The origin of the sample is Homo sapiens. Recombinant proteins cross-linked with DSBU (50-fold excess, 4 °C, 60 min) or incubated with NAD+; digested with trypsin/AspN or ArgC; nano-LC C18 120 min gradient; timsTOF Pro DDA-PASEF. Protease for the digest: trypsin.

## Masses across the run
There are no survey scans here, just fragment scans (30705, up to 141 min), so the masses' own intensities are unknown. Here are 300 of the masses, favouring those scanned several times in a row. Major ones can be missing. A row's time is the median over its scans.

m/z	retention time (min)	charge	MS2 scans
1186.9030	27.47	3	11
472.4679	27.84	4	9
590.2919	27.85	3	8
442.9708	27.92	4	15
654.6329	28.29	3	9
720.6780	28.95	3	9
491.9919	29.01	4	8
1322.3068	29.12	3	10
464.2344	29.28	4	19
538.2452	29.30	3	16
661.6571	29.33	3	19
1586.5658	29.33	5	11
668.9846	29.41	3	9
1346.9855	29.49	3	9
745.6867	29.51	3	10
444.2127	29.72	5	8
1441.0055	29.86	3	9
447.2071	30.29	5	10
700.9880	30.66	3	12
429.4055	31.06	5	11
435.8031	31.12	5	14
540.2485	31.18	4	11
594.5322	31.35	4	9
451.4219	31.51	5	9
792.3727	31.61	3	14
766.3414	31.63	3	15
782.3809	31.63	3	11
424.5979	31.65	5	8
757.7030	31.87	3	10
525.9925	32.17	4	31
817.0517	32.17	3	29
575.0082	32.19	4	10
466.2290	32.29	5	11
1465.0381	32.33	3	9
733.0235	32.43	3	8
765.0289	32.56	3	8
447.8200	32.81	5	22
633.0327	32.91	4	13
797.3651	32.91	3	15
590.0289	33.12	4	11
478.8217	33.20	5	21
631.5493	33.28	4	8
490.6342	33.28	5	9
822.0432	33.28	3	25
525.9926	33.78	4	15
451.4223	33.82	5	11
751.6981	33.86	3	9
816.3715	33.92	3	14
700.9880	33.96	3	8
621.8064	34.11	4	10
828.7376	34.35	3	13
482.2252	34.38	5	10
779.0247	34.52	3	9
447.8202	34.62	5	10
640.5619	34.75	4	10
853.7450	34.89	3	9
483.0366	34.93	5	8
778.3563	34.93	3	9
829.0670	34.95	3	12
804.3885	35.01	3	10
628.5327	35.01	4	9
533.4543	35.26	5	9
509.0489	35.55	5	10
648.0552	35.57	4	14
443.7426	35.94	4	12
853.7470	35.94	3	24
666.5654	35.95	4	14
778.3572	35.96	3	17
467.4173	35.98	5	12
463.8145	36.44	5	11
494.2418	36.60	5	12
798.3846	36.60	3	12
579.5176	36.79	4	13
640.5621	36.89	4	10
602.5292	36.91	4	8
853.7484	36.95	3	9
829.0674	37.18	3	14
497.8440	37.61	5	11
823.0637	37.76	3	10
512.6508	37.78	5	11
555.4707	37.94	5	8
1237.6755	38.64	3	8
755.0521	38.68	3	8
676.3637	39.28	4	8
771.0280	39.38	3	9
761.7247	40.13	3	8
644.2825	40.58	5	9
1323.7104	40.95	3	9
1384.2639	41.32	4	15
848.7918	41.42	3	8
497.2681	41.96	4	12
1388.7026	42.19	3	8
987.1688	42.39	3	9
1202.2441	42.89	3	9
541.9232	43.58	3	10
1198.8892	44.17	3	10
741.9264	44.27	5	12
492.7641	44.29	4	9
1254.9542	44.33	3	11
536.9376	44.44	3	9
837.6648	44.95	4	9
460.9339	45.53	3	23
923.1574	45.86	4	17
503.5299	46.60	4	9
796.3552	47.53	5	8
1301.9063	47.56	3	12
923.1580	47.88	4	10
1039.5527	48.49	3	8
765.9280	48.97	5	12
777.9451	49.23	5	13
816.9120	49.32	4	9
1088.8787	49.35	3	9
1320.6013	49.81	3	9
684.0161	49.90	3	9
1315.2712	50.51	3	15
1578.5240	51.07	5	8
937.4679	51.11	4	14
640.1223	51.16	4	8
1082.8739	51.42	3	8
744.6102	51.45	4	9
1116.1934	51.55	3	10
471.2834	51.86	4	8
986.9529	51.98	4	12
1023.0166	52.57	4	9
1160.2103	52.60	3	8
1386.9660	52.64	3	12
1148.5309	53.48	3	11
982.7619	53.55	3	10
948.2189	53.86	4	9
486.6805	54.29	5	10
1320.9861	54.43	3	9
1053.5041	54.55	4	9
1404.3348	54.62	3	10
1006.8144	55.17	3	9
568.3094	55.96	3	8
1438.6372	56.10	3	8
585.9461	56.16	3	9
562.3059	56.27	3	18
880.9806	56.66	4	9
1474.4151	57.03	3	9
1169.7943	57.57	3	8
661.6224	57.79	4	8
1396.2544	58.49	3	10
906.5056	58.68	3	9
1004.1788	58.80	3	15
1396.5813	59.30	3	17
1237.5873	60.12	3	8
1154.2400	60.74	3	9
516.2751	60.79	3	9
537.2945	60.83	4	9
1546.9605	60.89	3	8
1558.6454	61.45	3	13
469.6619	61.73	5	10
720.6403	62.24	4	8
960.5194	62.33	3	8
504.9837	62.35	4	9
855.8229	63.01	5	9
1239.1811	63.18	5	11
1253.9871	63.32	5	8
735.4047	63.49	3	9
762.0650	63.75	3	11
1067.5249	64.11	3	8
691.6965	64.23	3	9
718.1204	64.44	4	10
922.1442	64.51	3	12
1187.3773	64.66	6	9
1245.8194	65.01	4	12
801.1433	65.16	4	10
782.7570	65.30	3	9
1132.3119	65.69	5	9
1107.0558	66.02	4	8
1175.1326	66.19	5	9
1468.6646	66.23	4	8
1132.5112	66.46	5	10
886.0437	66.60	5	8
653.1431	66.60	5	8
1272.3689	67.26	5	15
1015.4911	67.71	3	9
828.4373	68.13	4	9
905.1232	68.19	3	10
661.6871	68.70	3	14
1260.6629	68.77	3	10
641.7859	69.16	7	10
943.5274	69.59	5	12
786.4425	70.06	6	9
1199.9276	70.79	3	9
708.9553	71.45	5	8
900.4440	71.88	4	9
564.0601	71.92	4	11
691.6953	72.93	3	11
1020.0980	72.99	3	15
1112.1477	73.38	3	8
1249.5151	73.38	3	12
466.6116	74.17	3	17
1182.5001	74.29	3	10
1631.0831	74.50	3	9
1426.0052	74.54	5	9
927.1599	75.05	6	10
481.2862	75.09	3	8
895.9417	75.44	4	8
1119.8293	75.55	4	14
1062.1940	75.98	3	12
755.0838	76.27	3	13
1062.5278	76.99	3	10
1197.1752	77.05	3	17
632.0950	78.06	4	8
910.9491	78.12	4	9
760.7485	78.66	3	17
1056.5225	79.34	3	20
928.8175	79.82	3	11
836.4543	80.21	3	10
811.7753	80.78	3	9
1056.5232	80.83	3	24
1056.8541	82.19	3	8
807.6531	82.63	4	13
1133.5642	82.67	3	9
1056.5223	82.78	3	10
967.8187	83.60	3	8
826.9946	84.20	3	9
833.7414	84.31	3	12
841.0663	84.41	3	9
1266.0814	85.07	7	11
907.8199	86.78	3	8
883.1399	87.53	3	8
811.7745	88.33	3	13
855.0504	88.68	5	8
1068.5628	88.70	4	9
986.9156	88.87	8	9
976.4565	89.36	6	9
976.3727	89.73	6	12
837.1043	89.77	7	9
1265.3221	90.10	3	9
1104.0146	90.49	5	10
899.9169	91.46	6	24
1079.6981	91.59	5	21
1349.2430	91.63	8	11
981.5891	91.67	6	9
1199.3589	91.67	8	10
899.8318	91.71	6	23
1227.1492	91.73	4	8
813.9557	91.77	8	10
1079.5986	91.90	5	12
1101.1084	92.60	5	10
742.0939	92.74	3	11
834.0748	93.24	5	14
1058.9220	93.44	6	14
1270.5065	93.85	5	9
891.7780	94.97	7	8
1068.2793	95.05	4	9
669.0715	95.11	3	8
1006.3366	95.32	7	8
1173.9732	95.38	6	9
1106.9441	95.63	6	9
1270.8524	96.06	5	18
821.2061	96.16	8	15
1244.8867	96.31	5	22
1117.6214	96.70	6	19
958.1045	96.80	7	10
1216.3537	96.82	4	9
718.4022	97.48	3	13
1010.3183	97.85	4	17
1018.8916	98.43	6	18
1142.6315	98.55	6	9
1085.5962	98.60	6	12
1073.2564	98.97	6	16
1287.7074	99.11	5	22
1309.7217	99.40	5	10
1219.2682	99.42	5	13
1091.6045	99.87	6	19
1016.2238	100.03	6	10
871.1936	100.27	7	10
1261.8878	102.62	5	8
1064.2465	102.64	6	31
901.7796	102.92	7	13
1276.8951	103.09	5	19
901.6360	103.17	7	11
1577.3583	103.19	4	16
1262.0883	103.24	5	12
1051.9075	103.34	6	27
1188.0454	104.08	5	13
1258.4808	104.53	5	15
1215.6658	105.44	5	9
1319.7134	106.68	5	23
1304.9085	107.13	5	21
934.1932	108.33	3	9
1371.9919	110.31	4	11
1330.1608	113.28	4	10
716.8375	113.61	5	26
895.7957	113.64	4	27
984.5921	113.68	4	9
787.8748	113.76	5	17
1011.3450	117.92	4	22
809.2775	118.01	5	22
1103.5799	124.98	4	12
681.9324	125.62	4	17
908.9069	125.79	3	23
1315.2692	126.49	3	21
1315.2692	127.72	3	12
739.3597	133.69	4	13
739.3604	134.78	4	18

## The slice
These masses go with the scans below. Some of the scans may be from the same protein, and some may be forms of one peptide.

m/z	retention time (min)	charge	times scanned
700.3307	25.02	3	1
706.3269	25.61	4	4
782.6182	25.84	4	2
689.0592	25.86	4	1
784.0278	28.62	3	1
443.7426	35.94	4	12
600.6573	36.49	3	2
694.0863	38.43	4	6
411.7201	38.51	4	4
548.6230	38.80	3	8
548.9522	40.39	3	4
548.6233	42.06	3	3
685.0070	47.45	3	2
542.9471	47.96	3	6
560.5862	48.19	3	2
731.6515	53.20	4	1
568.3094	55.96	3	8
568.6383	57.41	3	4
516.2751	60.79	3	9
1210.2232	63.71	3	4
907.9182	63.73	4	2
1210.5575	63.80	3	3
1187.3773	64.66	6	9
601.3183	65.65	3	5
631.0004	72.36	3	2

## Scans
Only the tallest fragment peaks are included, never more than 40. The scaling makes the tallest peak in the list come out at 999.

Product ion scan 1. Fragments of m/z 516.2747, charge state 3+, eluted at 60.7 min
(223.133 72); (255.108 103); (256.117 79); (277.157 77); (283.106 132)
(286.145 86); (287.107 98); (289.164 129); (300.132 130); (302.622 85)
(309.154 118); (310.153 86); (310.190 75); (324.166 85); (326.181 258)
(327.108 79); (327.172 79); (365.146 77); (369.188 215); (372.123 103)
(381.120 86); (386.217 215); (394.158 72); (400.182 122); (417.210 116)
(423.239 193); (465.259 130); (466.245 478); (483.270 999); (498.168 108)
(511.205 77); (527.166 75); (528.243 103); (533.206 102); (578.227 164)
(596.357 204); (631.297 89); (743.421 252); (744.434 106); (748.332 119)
Ions assigned: 289.164 [y2], 386.217 [y3], 483.270 [y4], 596.357 [y5], 743.421 [y6], 286.145 [b3], 400.182 [b4], 528.243 [b5], 369.188 [y3-NH3], 465.259 [y4-H2O], 466.245 [y4-NH3], 277.157 [internal-YL], 300.132 [internal-GNQ]
Best candidate: LDGNQYLFLPPNR
Match confidence: 0.99

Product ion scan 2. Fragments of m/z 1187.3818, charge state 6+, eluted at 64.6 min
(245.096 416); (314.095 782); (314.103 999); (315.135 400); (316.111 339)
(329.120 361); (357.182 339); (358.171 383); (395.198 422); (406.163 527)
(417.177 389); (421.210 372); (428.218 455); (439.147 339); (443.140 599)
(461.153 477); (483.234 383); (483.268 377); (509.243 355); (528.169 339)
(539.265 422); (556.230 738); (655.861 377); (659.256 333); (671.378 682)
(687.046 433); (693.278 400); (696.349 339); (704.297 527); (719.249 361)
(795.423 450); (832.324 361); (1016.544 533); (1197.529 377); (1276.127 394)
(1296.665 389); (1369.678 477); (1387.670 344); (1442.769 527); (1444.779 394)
Ions assigned: nothing assigned
Best candidate: unknown

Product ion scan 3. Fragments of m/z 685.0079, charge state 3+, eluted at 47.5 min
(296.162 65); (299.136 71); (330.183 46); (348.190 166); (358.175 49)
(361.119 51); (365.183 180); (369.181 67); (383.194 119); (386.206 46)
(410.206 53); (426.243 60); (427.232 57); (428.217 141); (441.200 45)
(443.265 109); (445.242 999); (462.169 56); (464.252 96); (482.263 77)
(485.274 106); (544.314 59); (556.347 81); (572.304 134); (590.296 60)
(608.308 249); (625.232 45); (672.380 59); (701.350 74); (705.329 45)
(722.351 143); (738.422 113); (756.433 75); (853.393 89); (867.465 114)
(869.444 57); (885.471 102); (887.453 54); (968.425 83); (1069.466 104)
Ions assigned: 348.190 [y3], 445.242 [y4], 608.308 [y5], 722.351 [y6], 853.393 [y7], 968.425 [y8], 1069.466 [y9], 756.433 [b7], 885.471 [b8], 330.183 [y3-H2O], 427.232 [y4-H2O], 428.217 [y4-NH3], 590.296 [y5-H2O], 705.329 [y6-NH3], 296.162 [b3-H2O], 383.194 [b4-H2O], 482.263 [b5-H2O], 738.422 [b7-H2O], 867.465 [b8-H2O], 299.136 [internal-PSN], 361.119 [internal-DMN], 386.206 [internal-KQE], 443.265 [internal-SVKQ], 462.169 [internal-TDMN], 485.274 [internal-VKQE]
Best candidate: EAISVKQEVTDMNYPSNK
Match confidence: 0.99

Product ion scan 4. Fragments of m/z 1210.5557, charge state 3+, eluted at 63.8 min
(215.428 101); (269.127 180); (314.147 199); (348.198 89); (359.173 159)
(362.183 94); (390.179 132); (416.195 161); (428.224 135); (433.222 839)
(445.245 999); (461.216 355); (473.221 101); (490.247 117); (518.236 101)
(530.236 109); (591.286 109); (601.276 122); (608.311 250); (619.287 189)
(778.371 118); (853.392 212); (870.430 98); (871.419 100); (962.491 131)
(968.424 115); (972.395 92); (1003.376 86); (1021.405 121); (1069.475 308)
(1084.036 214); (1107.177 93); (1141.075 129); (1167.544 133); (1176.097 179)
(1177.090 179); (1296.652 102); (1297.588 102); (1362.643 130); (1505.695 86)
Ions assigned: 348.198 [y3], 445.245 [y4], 608.311 [y5], 853.392 [y7], 968.424 [y8], 1069.475 [y9], 1297.588 [y11], 870.430 [y15++], 962.491 [y17++], 1084.036 [y19++], 1176.097 [y21++], 1505.695 [y27++], 1167.544 [y33+++], 314.147 [b5], 461.216 [b6], 518.236 [b7], 619.287 [b8], 1021.405 [b12], 428.224 [y4-NH3], 591.286 [y5-NH3], 601.276 [b8-H2O], 1003.376 [b12-H2O], 433.222 [a6], 490.247 [a7]
Best candidate: AGGAGFGTDGDDQEAINEAISVKQEVTDMNYPSNK via the M+1 peak
Match confidence: 0.80
Other contenders: AGGAGFGTDGDDQ[Deamidated]EAINEAISVKQEVTDMNYPSNK (0.05)

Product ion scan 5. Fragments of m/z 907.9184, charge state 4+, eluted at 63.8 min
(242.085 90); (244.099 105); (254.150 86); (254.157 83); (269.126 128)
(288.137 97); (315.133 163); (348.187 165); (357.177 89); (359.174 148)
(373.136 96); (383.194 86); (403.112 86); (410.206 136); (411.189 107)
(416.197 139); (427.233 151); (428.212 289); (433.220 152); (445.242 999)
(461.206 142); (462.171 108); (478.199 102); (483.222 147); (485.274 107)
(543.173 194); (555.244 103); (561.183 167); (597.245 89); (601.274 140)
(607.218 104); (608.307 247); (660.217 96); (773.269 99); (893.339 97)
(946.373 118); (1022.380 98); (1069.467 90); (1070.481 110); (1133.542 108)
Compared with scan 3, the neutral mass is about 1575.64 Da heavier. Recurring here: scan 3's y3, y4, y5 and y9.
Ions assigned: 348.187 [y3], 445.242 [y4], 608.307 [y5], 1069.467 [y9], 427.233 [y4-H2O], 428.212 [y4-NH3], 601.274 [b8-H2O], 315.133 [internal-NEA], 357.177 [internal-INE], 373.136 [internal-DQE], 403.112 [internal-DGDD], 485.274 [internal-VKQE]
Best candidate: AGGAGFGTDGDDQEAINEAISVKQEVTDMNYPSNK
Match confidence: 0.60

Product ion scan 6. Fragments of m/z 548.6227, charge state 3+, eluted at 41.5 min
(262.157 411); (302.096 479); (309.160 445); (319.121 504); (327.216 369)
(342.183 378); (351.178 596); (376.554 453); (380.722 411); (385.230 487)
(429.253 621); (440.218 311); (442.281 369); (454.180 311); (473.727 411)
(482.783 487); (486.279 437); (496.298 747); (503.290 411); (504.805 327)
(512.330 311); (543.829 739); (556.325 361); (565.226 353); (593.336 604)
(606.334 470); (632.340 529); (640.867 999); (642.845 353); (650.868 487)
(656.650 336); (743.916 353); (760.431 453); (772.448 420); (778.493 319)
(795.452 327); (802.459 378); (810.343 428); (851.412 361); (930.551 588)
Ions assigned: 262.157 [y2], 503.290 [y4], 632.340 [y5], 760.431 [y6], 380.722 [y6++], 930.551 [y8], 543.829 [y9++], 486.279 [y4-NH3], 640.867 [y11-NH3++], 319.121 [a2], 327.216 [internal-RVA]
Best candidate: C[Carbamidomethyl]WPNRVAKEQISR
Match confidence: 0.90

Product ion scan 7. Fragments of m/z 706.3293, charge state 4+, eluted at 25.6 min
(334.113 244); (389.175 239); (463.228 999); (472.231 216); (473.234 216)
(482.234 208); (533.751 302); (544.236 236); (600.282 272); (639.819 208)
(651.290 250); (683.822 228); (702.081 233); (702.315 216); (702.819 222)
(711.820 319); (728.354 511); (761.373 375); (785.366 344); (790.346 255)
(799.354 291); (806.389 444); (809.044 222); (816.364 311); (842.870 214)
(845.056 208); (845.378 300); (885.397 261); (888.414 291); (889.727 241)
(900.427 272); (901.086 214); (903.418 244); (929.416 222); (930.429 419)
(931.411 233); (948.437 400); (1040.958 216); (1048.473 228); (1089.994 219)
Ions assigned: 463.228 [y5], 600.282 [y6], 728.354 [y7], 785.366 [y8], 948.437 [y9], 711.820 [y14++], 473.234 [b9++], 816.364 [b17++], 389.175 [y4-NH3], 930.429 [y9-H2O], 931.411 [y9-NH3], 702.819 [y14-H2O++], 790.346 [y16-NH3++], 929.416 [b19-NH3++]
Best candidate: SGQSSRGERHGSSSGSSSRYGQHGSGSR
Match confidence: 0.90

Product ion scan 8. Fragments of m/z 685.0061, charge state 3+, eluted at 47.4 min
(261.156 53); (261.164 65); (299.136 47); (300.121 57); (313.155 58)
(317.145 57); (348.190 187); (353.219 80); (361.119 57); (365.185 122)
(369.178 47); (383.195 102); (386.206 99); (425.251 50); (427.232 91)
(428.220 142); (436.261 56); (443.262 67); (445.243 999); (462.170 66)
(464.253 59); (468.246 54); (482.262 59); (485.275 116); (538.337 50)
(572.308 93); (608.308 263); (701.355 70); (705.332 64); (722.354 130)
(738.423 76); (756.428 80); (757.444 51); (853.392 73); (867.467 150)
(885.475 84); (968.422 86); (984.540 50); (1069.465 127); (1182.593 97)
The same precursor as scan 3 and at about the same time. Recurring here: scan 3's b8, y3, y4, y5, y6, y7, y8 and y9.
Ions assigned: 261.156 [y2], 348.190 [y3], 445.243 [y4], 608.308 [y5], 722.354 [y6], 853.392 [y7], 968.422 [y8], 1069.465 [y9], 756.428 [b7], 885.475 [b8], 984.540 [b9], 427.232 [y4-H2O], 428.220 [y4-NH3], 705.332 [y6-NH3], 383.195 [b4-H2O], 482.262 [b5-H2O], 738.423 [b7-H2O], 867.467 [b8-H2O], 1182.593 [b11-H2O], 299.136 [internal-PSN], 361.119 [internal-DMN], 386.206 [internal-KQE], 443.262 [internal-SVKQ], 462.170 [internal-TDMN], 485.275 [internal-VKQE]
Best candidate: EAISVKQEVTDMNYPSNK
Match confidence: 0.99

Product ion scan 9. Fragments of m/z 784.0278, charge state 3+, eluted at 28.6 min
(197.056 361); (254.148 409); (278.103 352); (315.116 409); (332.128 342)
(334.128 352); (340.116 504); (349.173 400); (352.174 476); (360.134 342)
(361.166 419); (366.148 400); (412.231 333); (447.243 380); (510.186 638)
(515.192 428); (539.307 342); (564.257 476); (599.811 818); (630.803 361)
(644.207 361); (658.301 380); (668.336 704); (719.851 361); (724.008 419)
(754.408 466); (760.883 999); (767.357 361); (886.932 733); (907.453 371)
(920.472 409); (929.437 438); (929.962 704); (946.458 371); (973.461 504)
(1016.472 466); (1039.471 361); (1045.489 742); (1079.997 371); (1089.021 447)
Ions assigned: 539.307 [y5], 754.408 [y7], 599.811 [y12++], 668.336 [y13++], 760.883 [y15++], 929.437 [y18++], 1016.472 [y20++], 352.174 [y3-NH3], 447.243 [y8-NH3++], 1079.997 [y22-NH3++]
Best candidate: SSSGSSSSYGQHGSGSRQSLGHGR
Match confidence: 0.90

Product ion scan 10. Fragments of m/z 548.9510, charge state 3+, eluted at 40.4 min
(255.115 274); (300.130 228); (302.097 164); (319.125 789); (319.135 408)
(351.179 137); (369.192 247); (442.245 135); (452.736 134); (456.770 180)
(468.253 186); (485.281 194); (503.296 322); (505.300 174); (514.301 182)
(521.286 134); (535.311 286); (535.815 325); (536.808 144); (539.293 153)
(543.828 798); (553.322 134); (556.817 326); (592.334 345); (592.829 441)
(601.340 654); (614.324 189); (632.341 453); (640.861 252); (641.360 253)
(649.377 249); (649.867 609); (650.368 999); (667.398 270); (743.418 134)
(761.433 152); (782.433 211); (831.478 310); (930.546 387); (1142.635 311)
Relative to scan 6, this peptide measures about 0.98 Da heavier. Shared peaks include that scan's y4, y5, y8 and y9++.
Ions assigned: 503.296 [y4], 632.341 [y5], 831.478 [y7], 930.546 [y8], 543.828 [y9++], 601.340 [y10++], 649.867 [y11++], 485.281 [y4-H2O], 614.324 [y5-H2O], 743.418 [y6-NH3], 456.770 [y8-H2O++], 535.311 [y9-NH3++], 592.334 [y10-H2O++], 592.829 [y10-NH3++], 640.861 [y11-H2O++], 641.360 [y11-NH3++], 319.125 [a2], 369.192 [internal-PN[Deamidated]R], 442.245 [internal-N[Deamidated]RVA], 667.398 [internal-PN[Deamidated]RVAK], 535.815 [y9-NH3++ isotope]
Best candidate: C[Carbamidomethyl]WPN[Deamidated]RVAKEQISR
Match confidence: 0.95

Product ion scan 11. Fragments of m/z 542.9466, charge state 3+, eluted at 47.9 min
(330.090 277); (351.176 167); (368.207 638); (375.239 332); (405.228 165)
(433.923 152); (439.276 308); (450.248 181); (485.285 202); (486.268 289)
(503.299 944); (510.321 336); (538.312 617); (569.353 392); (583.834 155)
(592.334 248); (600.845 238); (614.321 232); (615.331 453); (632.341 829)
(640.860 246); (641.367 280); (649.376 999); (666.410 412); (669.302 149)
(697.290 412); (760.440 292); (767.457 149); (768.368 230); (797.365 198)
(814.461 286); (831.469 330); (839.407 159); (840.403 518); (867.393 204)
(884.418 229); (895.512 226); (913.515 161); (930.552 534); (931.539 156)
Against scan 6, this peptide measures about 17.03 Da lighter. The peaks in common include scan 6's y4, y5, y6 and y8.
Ions assigned: 375.239 [y3], 503.299 [y4], 632.341 [y5], 760.440 [y6], 831.469 [y7], 930.552 [y8], 600.845 [y10++], 649.376 [y11++], 330.090 [b2], 697.290 [b5], 867.393 [b7], 485.285 [y4-H2O], 486.268 [y4-NH3], 614.321 [y5-H2O], 814.461 [y7-NH3], 913.515 [y8-NH3], 592.334 [y10-NH3++], 640.860 [y11-NH3++], 669.302 [a5], 839.407 [a7], 368.207 [internal-PNR], 538.312 [internal-PNRVA], 666.410 [internal-PNRVAK], 641.367 [y11-NH3++ isotope]
Best candidate: C[Pyro-carbamidomethyl]WPNRVAKEQISR
Match confidence: 0.75

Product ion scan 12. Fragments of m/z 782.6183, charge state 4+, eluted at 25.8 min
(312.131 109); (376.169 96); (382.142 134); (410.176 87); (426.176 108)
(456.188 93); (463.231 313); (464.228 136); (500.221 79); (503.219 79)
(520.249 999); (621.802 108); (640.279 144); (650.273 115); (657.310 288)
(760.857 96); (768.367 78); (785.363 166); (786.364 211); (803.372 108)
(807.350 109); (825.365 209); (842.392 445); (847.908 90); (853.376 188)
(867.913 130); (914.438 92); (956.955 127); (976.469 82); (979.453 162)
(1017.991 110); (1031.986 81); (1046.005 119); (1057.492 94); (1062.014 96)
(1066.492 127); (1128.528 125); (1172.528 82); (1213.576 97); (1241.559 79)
Ions assigned: 463.231 [y5], 520.249 [y6], 657.310 [y7], 785.363 [y8], 842.392 [y9], 979.453 [y10], 1066.492 [y11], 621.802 [b13++], 503.219 [y6-NH3], 640.279 [y7-NH3], 825.365 [y9-NH3], 312.131 [b4-H2O], 456.188 [b6-H2O]
Best candidate: QGSGSGQSPSRGRHGSGLGHSSSHGQHGSGSGR
Match confidence: 0.90

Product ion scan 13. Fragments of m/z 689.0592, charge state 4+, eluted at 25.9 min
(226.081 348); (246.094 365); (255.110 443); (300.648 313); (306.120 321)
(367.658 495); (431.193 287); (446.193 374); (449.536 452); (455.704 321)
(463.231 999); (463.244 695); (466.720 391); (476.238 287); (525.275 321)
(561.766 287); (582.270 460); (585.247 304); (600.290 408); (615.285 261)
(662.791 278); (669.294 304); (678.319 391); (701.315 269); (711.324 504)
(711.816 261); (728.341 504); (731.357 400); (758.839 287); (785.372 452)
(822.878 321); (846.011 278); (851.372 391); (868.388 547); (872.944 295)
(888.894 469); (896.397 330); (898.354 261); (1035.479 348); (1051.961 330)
Ions assigned: 463.231 [y5], 600.290 [y6], 300.648 [y6++], 785.372 [y8], 1035.479 [y10], 711.324 [y7-NH3], 711.816 [y15-H2O++], 255.110 [b3-H2O], 561.766 [b11-NH3++], 851.372 [b18-NH3++]
Best candidate: SGQSSRGERHGSSSGSSSSYGQHGSGSR
Match confidence: 0.60

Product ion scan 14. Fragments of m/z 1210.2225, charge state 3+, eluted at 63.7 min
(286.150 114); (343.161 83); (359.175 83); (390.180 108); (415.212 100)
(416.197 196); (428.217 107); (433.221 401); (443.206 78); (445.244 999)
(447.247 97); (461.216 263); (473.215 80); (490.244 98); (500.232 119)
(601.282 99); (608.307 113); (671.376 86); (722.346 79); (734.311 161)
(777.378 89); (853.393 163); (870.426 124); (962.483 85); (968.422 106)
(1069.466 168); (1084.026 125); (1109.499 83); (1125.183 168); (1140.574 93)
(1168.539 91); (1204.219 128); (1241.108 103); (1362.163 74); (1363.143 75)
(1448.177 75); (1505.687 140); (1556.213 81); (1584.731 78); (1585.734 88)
Compared with scan 3, the neutral mass is about 1575.64 Da heavier. Shared peaks include that scan's y4, y5, y6, y7, y8 and y9.
Ions assigned: 445.244 [y4], 608.307 [y5], 722.346 [y6], 853.393 [y7], 968.422 [y8], 1069.466 [y9], 1168.539 [y10], 777.378 [y13++], 870.426 [y15++], 962.483 [y17++], 1084.026 [y19++], 1140.574 [y20++], 1362.163 [y24++], 1448.177 [y26++], 1505.687 [y27++], 1556.213 [y28++], 1584.731 [y29++], 461.216 [b6], 734.311 [b9], 428.217 [y4-NH3], 443.206 [b6-H2O], 500.232 [b7-H2O], 601.282 [b8-H2O], 433.221 [a6], 1204.219 [precursor-H2O+++]
Best candidate: AGGAGFGTDGDDQEAINEAISVKQEVTDMNYPSNK
Match confidence: 0.99

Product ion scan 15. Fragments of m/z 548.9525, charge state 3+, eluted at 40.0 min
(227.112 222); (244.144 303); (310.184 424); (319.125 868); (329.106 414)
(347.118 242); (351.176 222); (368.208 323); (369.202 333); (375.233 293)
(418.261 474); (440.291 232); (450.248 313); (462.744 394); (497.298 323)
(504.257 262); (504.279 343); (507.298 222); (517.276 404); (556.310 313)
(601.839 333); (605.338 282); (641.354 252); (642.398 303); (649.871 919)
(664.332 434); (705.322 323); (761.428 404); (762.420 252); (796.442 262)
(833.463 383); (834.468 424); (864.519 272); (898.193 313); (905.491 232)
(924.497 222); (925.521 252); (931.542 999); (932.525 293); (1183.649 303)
Ions assigned: 375.233 [y3], 504.279 [y4], 761.428 [y6], 649.871 [y11++], 347.118 [b2], 244.144 [y2-H2O], 1183.649 [y10-H2O], 641.354 [y11-NH3++], 329.106 [b2-H2O], 319.125 [a2], 368.208 [internal-PNR]
Best candidate: C[Carbamidomethyl]WPNRVAKEQ[Deamidated]ISR
Match confidence: 0.35

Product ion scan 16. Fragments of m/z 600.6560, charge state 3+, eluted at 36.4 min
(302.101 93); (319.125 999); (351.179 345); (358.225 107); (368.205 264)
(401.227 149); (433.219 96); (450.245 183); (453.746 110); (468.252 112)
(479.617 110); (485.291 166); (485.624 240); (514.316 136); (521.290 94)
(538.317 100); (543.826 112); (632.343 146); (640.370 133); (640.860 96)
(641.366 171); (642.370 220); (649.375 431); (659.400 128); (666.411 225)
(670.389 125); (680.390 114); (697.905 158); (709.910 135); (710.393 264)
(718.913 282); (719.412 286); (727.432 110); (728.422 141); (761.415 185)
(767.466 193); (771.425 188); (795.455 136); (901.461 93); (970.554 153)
Ions assigned: 659.400 [y5], 543.826 [y9++], 727.432 [y12++], 401.227 [y3-NH3], 514.316 [y4-NH3], 642.370 [y5-NH3], 771.425 [y6-NH3], 970.554 [y8-NH3], 485.291 [y8-H2O++], 670.389 [y11-NH3++], 718.913 [y12-NH3++], 319.125 [a2], 368.205 [internal-PNR], 719.412 [y12-NH3++ isotope]
Best candidate: C[Carbamidomethyl]WPNRVAKEQISRR
Match confidence: 0.60

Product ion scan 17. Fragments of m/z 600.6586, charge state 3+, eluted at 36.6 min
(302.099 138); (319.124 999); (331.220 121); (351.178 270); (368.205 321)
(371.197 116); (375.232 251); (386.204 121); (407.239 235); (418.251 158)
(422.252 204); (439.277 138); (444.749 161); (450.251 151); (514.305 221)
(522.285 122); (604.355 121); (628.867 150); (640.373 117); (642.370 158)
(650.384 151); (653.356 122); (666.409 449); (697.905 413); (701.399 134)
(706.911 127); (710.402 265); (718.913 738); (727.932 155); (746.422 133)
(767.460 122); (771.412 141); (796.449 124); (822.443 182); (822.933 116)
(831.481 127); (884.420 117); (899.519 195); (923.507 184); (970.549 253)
Ions assigned: 331.220 [y2], 418.251 [y3], 884.420 [b7], 514.305 [y4-NH3], 642.370 [y5-NH3], 771.412 [y6-NH3], 386.204 [y6-NH3++], 899.519 [y7-NH3], 450.251 [y7-NH3++], 970.549 [y8-NH3], 718.913 [y12-NH3++], 319.124 [a2], 368.205 [internal-PNR], 666.409 [internal-PNRVAK]
Best candidate: C[Carbamidomethyl]WPNRVAKEQISRR
Match confidence: 0.60

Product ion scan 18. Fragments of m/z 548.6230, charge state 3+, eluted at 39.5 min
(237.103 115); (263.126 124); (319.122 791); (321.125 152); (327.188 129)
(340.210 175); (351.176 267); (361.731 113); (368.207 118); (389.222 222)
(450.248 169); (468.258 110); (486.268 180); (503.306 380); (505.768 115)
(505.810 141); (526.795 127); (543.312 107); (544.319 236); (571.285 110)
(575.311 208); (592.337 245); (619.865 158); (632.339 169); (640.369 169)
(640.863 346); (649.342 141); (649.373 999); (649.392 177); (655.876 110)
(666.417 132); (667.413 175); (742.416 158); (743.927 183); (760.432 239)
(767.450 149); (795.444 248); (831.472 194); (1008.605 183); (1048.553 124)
Relative to scan 10, this peptide measures about 0.98 Da lighter. Recurring here: that scan's y5 and y7. Moved by the same mass, divided by the ion's charge: that scan's y11++ to 649.373.
Ions assigned: 632.339 [y5], 760.432 [y6], 831.472 [y7], 649.373 [y11++], 742.416 [y12++], 571.285 [b9++], 486.268 [y4-NH3], 592.337 [y10-NH3++], 640.369 [y11-H2O++], 640.863 [y11-NH3++], 319.122 [a2], 368.207 [internal-PNR]
Best candidate: C[Carbamidomethyl]WPNRVAKEQISR
Match confidence: 0.99

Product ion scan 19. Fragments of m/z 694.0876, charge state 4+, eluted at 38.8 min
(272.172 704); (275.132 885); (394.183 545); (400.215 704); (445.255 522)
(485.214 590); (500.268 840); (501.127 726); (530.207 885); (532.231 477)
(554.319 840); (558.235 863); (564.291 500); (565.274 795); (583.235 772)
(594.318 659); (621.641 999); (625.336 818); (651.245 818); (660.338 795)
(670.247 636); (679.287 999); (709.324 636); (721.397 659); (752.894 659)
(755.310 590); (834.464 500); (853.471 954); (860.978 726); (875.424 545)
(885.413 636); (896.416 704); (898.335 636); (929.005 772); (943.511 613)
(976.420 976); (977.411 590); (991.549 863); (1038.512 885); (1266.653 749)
Ions assigned: nothing assigned
Best candidate: no confident match

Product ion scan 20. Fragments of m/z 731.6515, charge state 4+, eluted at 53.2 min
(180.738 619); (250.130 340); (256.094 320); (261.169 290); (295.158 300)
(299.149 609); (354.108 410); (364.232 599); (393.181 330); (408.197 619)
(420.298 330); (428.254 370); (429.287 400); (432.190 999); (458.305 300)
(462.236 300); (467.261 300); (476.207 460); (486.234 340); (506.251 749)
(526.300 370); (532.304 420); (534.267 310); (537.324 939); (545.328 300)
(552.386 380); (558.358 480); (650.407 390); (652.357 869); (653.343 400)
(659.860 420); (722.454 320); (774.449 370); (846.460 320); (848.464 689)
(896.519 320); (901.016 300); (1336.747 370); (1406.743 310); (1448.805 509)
Ions assigned: nothing assigned
Best candidate: unknown

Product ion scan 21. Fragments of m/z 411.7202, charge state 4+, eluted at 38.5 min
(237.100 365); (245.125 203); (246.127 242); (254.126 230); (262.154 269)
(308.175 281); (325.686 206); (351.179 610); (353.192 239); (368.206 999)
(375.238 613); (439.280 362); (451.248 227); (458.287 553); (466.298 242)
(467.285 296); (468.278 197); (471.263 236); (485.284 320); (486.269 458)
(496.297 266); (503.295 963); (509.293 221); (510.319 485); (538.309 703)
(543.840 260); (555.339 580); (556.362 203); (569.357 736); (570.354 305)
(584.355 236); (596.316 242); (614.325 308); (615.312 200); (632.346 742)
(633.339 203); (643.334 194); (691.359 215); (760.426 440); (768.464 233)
The same neutral mass as scan 6, in a different charge state, but 3 min earlier. Recurring here: scan 6's y2, y4, y5 and y6.
Ions assigned: 262.154 [y2], 375.238 [y3], 503.295 [y4], 632.346 [y5], 760.426 [y6], 245.125 [y2-NH3], 485.284 [y4-H2O], 486.269 [y4-NH3], 614.325 [y5-H2O], 615.312 [y5-NH3], 368.206 [internal-PNR]
Best candidate: C[Carbamidomethyl]WPNRVAKEQISR
Match confidence: 0.90

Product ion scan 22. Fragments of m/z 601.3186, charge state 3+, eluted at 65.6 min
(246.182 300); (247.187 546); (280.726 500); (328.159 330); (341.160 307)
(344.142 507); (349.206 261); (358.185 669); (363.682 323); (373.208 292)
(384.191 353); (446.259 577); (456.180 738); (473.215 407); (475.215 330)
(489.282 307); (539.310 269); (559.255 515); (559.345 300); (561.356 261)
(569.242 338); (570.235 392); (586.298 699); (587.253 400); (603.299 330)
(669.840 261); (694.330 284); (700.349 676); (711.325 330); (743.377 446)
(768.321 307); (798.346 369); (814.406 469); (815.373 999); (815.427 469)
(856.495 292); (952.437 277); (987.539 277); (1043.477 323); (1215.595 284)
Ions assigned: nothing assigned
Best candidate: no confident match

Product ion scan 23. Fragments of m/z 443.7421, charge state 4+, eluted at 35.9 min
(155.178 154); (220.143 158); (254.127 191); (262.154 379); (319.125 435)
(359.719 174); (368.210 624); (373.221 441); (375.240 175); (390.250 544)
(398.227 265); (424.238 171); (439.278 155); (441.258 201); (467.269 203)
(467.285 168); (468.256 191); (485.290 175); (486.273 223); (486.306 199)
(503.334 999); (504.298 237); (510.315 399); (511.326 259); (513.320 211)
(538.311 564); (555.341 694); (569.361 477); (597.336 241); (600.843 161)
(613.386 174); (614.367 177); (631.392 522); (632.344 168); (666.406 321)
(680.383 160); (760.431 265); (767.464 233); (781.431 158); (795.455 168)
Ions assigned: nothing assigned
Best candidate: no reliable match

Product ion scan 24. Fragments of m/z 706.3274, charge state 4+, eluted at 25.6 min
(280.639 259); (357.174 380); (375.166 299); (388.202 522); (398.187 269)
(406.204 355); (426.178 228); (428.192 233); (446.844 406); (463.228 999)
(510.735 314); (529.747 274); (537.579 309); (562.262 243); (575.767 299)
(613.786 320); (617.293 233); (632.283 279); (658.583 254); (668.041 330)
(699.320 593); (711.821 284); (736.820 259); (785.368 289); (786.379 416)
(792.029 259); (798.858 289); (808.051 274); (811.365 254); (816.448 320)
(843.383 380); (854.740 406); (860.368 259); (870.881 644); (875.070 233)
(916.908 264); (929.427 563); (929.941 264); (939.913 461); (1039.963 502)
Same precursor as scan 7 and at about the same time. Recurring here: that scan's y5, y8 and y14++.
Ions assigned: 406.204 [y4], 463.228 [y5], 785.368 [y8], 711.821 [y14++], 798.858 [y16++], 870.881 [y18++], 613.786 [b12++], 929.427 [b19-NH3++]
Best candidate: SGQSSRGERHGSSSGSSSRYGQHGSGSR
Match confidence: 0.60

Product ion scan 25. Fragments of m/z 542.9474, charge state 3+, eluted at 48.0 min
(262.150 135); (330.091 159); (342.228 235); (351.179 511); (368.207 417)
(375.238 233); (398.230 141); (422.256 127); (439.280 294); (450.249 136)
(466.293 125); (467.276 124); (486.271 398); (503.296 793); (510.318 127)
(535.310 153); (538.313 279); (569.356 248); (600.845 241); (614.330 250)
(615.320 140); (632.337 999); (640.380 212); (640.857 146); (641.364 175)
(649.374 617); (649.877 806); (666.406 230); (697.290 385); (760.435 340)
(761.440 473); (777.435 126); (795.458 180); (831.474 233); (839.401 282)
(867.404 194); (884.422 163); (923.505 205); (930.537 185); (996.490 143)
Relative to scan 6, this peptide measures about 17.03 Da lighter. Recurring here: that scan's y2, y4, y5, y6 and y8.
Ions assigned: 262.150 [y2], 375.238 [y3], 503.296 [y4], 632.337 [y5], 760.435 [y6], 831.474 [y7], 930.537 [y8], 600.845 [y10++], 649.374 [y11++], 330.091 [b2], 697.290 [b5], 867.404 [b7], 486.271 [y4-NH3], 614.330 [y5-H2O], 615.320 [y5-NH3], 535.310 [y9-NH3++], 640.857 [y11-NH3++], 839.401 [a7], 368.207 [internal-PNR], 467.276 [internal-PNRV], 538.313 [internal-PNRVA], 666.406 [internal-PNRVAK], 641.364 [y11-NH3++ isotope], 649.877 [y11++ isotope]
Best candidate: C[Pyro-carbamidomethyl]WPNRVAKEQISR
Match confidence: 0.75

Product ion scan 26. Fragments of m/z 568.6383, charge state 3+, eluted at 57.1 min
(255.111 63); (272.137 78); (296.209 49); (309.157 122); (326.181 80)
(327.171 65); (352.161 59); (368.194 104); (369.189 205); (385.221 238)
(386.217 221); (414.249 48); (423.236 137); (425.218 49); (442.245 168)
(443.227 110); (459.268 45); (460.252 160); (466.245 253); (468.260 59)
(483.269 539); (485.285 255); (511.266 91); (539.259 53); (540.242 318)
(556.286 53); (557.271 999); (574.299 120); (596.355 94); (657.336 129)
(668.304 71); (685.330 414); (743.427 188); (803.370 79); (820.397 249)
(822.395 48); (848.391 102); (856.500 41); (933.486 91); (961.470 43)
Compared with scan 1, the neutral mass is about 157.09 Da heavier. Recurring here: scan 1's y3, y4, y5 and y6. Shifted by that mass: that scan's b4 to 557.271 (b5 here), b5 to 685.330 (b6 here).
Ions assigned: 386.217 [y3], 483.269 [y4], 596.355 [y5], 743.427 [y6], 856.500 [y7], 385.221 [b3], 442.245 [b4], 557.271 [b5], 685.330 [b6], 848.391 [b7], 961.470 [b8], 272.137 [y2-NH3], 369.189 [y3-NH3], 466.245 [y4-NH3], 368.194 [b3-NH3], 425.218 [b4-NH3], 539.259 [b5-H2O], 540.242 [b5-NH3], 668.304 [b6-NH3], 414.249 [a4], 657.336 [a6], 820.397 [a7], 933.486 [a8], 309.157 [internal-PPN]
Best candidate: RLDGN[Deamidated]QYLFLPPNR
Match confidence: 0.70
Other contenders: RLDGNQ[Deamidated]YLFLPPNR (0.30)
Too few site-determining ions to place the modification firmly.

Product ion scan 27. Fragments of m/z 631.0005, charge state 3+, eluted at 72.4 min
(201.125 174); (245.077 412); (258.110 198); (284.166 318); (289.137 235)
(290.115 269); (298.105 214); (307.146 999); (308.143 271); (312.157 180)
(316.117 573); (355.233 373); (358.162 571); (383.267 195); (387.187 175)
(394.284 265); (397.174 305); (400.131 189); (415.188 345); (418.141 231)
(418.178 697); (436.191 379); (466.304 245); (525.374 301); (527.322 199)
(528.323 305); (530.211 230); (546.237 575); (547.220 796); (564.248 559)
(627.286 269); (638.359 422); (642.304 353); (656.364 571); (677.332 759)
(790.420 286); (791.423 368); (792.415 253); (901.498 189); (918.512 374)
Ions assigned: nothing assigned
Best candidate: unassigned

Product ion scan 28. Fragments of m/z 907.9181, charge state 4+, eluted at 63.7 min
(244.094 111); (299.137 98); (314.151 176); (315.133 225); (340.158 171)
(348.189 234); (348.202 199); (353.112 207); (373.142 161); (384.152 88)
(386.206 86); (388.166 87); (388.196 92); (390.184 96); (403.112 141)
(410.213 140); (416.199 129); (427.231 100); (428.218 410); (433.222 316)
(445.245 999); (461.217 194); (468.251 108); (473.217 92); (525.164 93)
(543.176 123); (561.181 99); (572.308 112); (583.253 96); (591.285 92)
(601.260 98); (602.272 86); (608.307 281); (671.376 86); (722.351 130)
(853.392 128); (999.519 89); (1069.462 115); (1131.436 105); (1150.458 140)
The same neutral mass as scan 14, at another charge and at about the same time. Recurring here: that scan's b6, y4, y5, y6, y7 and y9.
Ions assigned: 348.189 [y3], 445.245 [y4], 608.307 [y5], 722.351 [y6], 853.392 [y7], 1069.462 [y9], 314.151 [b5], 461.217 [b6], 427.231 [y4-H2O], 428.218 [y4-NH3], 591.285 [y5-NH3], 1131.436 [b13-H2O], 433.222 [a6], 244.094 [internal-DQ], 299.137 [internal-PSN], 315.133 [internal-NEA], 386.206 [internal-KQE], 403.112 [internal-DGDD]
Best candidate: AGGAGFGTDGDDQEAINEAISVKQEVTDMNYPSNK
Match confidence: 0.60

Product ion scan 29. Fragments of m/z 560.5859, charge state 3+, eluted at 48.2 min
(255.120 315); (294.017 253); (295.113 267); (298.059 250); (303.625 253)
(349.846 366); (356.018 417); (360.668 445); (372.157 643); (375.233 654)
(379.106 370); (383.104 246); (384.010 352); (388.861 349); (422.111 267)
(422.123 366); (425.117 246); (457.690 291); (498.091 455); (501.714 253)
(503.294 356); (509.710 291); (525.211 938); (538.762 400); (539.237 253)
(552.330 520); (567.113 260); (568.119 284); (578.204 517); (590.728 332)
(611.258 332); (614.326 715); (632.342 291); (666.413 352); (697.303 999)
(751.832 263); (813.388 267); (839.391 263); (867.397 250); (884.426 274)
Ions assigned: 632.342 [y5], 614.326 [y5-H2O]
Best candidate: EC[Carbamidomethyl]IEELC[Carbamidomethyl]NKEEAR
Match confidence: 0.55

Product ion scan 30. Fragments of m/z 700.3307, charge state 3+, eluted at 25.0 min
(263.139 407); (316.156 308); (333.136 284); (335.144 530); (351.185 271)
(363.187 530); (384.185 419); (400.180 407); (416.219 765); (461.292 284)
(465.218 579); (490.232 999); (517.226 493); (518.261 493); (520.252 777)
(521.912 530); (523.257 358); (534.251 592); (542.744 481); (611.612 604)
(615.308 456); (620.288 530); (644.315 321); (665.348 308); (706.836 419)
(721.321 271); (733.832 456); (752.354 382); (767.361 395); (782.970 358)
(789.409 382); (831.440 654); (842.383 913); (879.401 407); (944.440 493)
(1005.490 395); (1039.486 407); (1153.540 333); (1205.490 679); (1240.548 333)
Ions assigned: 520.252 [y6], 842.383 [y9], 490.232 [y10++], 1240.548 [y13], 351.185 [b3], 665.348 [b7], 767.361 [y8-H2O], 384.185 [y8-H2O++], 534.251 [b6-H2O], 465.218 [b10-NH3++], 620.288 [b13-H2O++]
Best candidate: GRHGSGLGHSSSHGQHGSGSGR
Match confidence: 0.90

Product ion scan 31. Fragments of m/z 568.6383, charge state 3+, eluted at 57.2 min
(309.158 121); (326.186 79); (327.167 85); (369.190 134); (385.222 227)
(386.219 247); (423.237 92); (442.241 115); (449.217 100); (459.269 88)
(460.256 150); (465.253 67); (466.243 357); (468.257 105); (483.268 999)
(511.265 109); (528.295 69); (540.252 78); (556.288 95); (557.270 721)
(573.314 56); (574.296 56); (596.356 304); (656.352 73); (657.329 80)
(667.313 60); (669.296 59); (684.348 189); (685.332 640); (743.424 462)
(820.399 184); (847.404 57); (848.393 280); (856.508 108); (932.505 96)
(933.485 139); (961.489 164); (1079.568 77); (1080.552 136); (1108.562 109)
Relative to scan 1, this peptide measures about 157.09 Da heavier. Shared peaks include that scan's y3, y4, y5 and y6. Shifted by that mass: that scan's b4 to 557.270 (b5 here), b5 to 685.332 (b6 here).
Ions assigned: 386.219 [y3], 483.268 [y4], 596.356 [y5], 743.424 [y6], 856.508 [y7], 385.222 [b3], 442.241 [b4], 557.270 [b5], 685.332 [b6], 848.393 [b7], 961.489 [b8], 1108.562 [b9], 369.190 [y3-NH3], 466.243 [y4-NH3], 540.252 [b5-NH3], 667.313 [b6-H2O], 820.399 [a7], 933.485 [a8], 1080.552 [a9], 309.158 [internal-PPN]
Best candidate: RLDGN[Deamidated]QYLFLPPNR
Match confidence: 0.85
Other contenders: RLDGNQ[Deamidated]YLFLPPNR (0.15)
Too few site-determining ions to place the modification firmly.

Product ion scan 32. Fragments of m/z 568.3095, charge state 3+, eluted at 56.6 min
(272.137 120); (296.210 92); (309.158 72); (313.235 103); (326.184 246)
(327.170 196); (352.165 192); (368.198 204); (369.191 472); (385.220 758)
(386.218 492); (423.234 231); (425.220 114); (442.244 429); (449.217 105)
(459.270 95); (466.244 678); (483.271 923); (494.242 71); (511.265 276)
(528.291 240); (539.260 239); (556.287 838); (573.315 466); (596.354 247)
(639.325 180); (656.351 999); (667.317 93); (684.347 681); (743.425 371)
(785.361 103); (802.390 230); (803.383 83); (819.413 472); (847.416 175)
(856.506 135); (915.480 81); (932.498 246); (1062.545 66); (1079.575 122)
Compared with scan 31, the neutral mass is about 0.99 Da lighter. The peaks in common include that scan's b3, b4, y3, y4, y5, y6 and y7. Shifted by that mass: scan 31's b5 to 556.287, b6 to 684.347, b7 to 847.416.
Ions assigned: 386.218 [y3], 483.271 [y4], 596.354 [y5], 743.425 [y6], 856.506 [y7], 385.220 [b3], 442.244 [b4], 556.287 [b5], 684.347 [b6], 847.416 [b7], 272.137 [y2-NH3], 369.191 [y3-NH3], 466.244 [y4-NH3], 368.198 [b3-NH3], 425.220 [b4-NH3], 539.260 [b5-NH3], 667.317 [b6-NH3], 528.291 [a5], 656.351 [a6], 819.413 [a7], 309.158 [internal-PPN]
Best candidate: RLDGNQYLFLPPNR
Match confidence: 0.99

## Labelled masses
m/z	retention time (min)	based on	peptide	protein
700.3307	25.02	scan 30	GRHGSGLGHSSSHGQHGSGSGR	HRNR, a contaminant
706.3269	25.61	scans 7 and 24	SGQSSRGERHGSSSGSSSRYGQHGSGSR	HRNR, a contaminant
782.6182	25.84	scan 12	QGSGSGQSPSRGRHGSGLGHSSSHGQHGSGSGR	HRNR, a contaminant
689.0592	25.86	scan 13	SGQSSRGERHGSSSGSSSSYGQHGSGSR (uncertain)	HRNR, a contaminant, if the peptide is right
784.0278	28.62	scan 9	SSSGSSSSYGQHGSGSRQSLGHGR	HRNR, a contaminant
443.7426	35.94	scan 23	unlabelled	-
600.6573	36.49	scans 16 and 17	C[Carbamidomethyl]WPNRVAKEQISRR (uncertain)	SIRT1, if the peptide is right
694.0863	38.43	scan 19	unlabelled	-
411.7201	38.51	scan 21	C[Carbamidomethyl]WPNRVAKEQISR	SIRT1
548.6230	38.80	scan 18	C[Carbamidomethyl]WPNRVAKEQISR	SIRT1
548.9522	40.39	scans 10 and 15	C[Carbamidomethyl]WPN[Deamidated]RVAKEQISR	SIRT1
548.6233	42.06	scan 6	C[Carbamidomethyl]WPNRVAKEQISR	SIRT1
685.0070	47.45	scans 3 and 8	EAISVKQEVTDMNYPSNK	SIRT1
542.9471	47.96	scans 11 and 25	C[Pyro-carbamidomethyl]WPNRVAKEQISR (uncertain)	SIRT1, if the peptide is right
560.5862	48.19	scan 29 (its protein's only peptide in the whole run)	EC[Carbamidomethyl]IEELC[Carbamidomethyl]NKEEAR (uncertain)	PROS1, if the peptide is right (rests on one peptide)
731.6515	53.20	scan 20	unlabelled	-
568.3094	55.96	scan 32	RLDGNQYLFLPPNR	SIRT1
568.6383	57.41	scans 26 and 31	RLDGN[Deamidated]QYLFLPPNR (site uncertain)	SIRT1
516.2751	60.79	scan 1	LDGNQYLFLPPNR	SIRT1
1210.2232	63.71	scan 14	AGGAGFGTDGDDQEAINEAISVKQEVTDMNYPSNK	SIRT1
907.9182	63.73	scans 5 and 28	AGGAGFGTDGDDQEAINEAISVKQEVTDMNYPSNK (uncertain)	SIRT1, if the peptide is right
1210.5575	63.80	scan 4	AGGAGFGTDGDDQEAINEAISVKQEVTDMNYPSNK via the M+1 peak (modification uncertain)	SIRT1
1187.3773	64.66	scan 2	unlabelled	-
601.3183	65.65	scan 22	unlabelled	-
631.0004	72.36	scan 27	unlabelled	-

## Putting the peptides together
- Scans 1, 3, 4, 6, 8, 10, 14, 18, 21, 26, 31 and 32: 5 peptides of NAD-dependent protein deacetylase sirtuin-1 (SIRT1, Q96EB6). These scans cover residues 623-649 and 712-746 of its 747 residues. Scans 5, 11, 15, 16, 17, 25 and 28 may belong here too.
- Scans 7, 9, 12 and 30: 4 peptides of Hornerin (HRNR, Q86YZ3), a common contaminant. These scans cover residues 275-298, 1246-1267, 1705-1737 and 2140-2167 of its 2850 residues. Scans 13 and 24 may belong here too.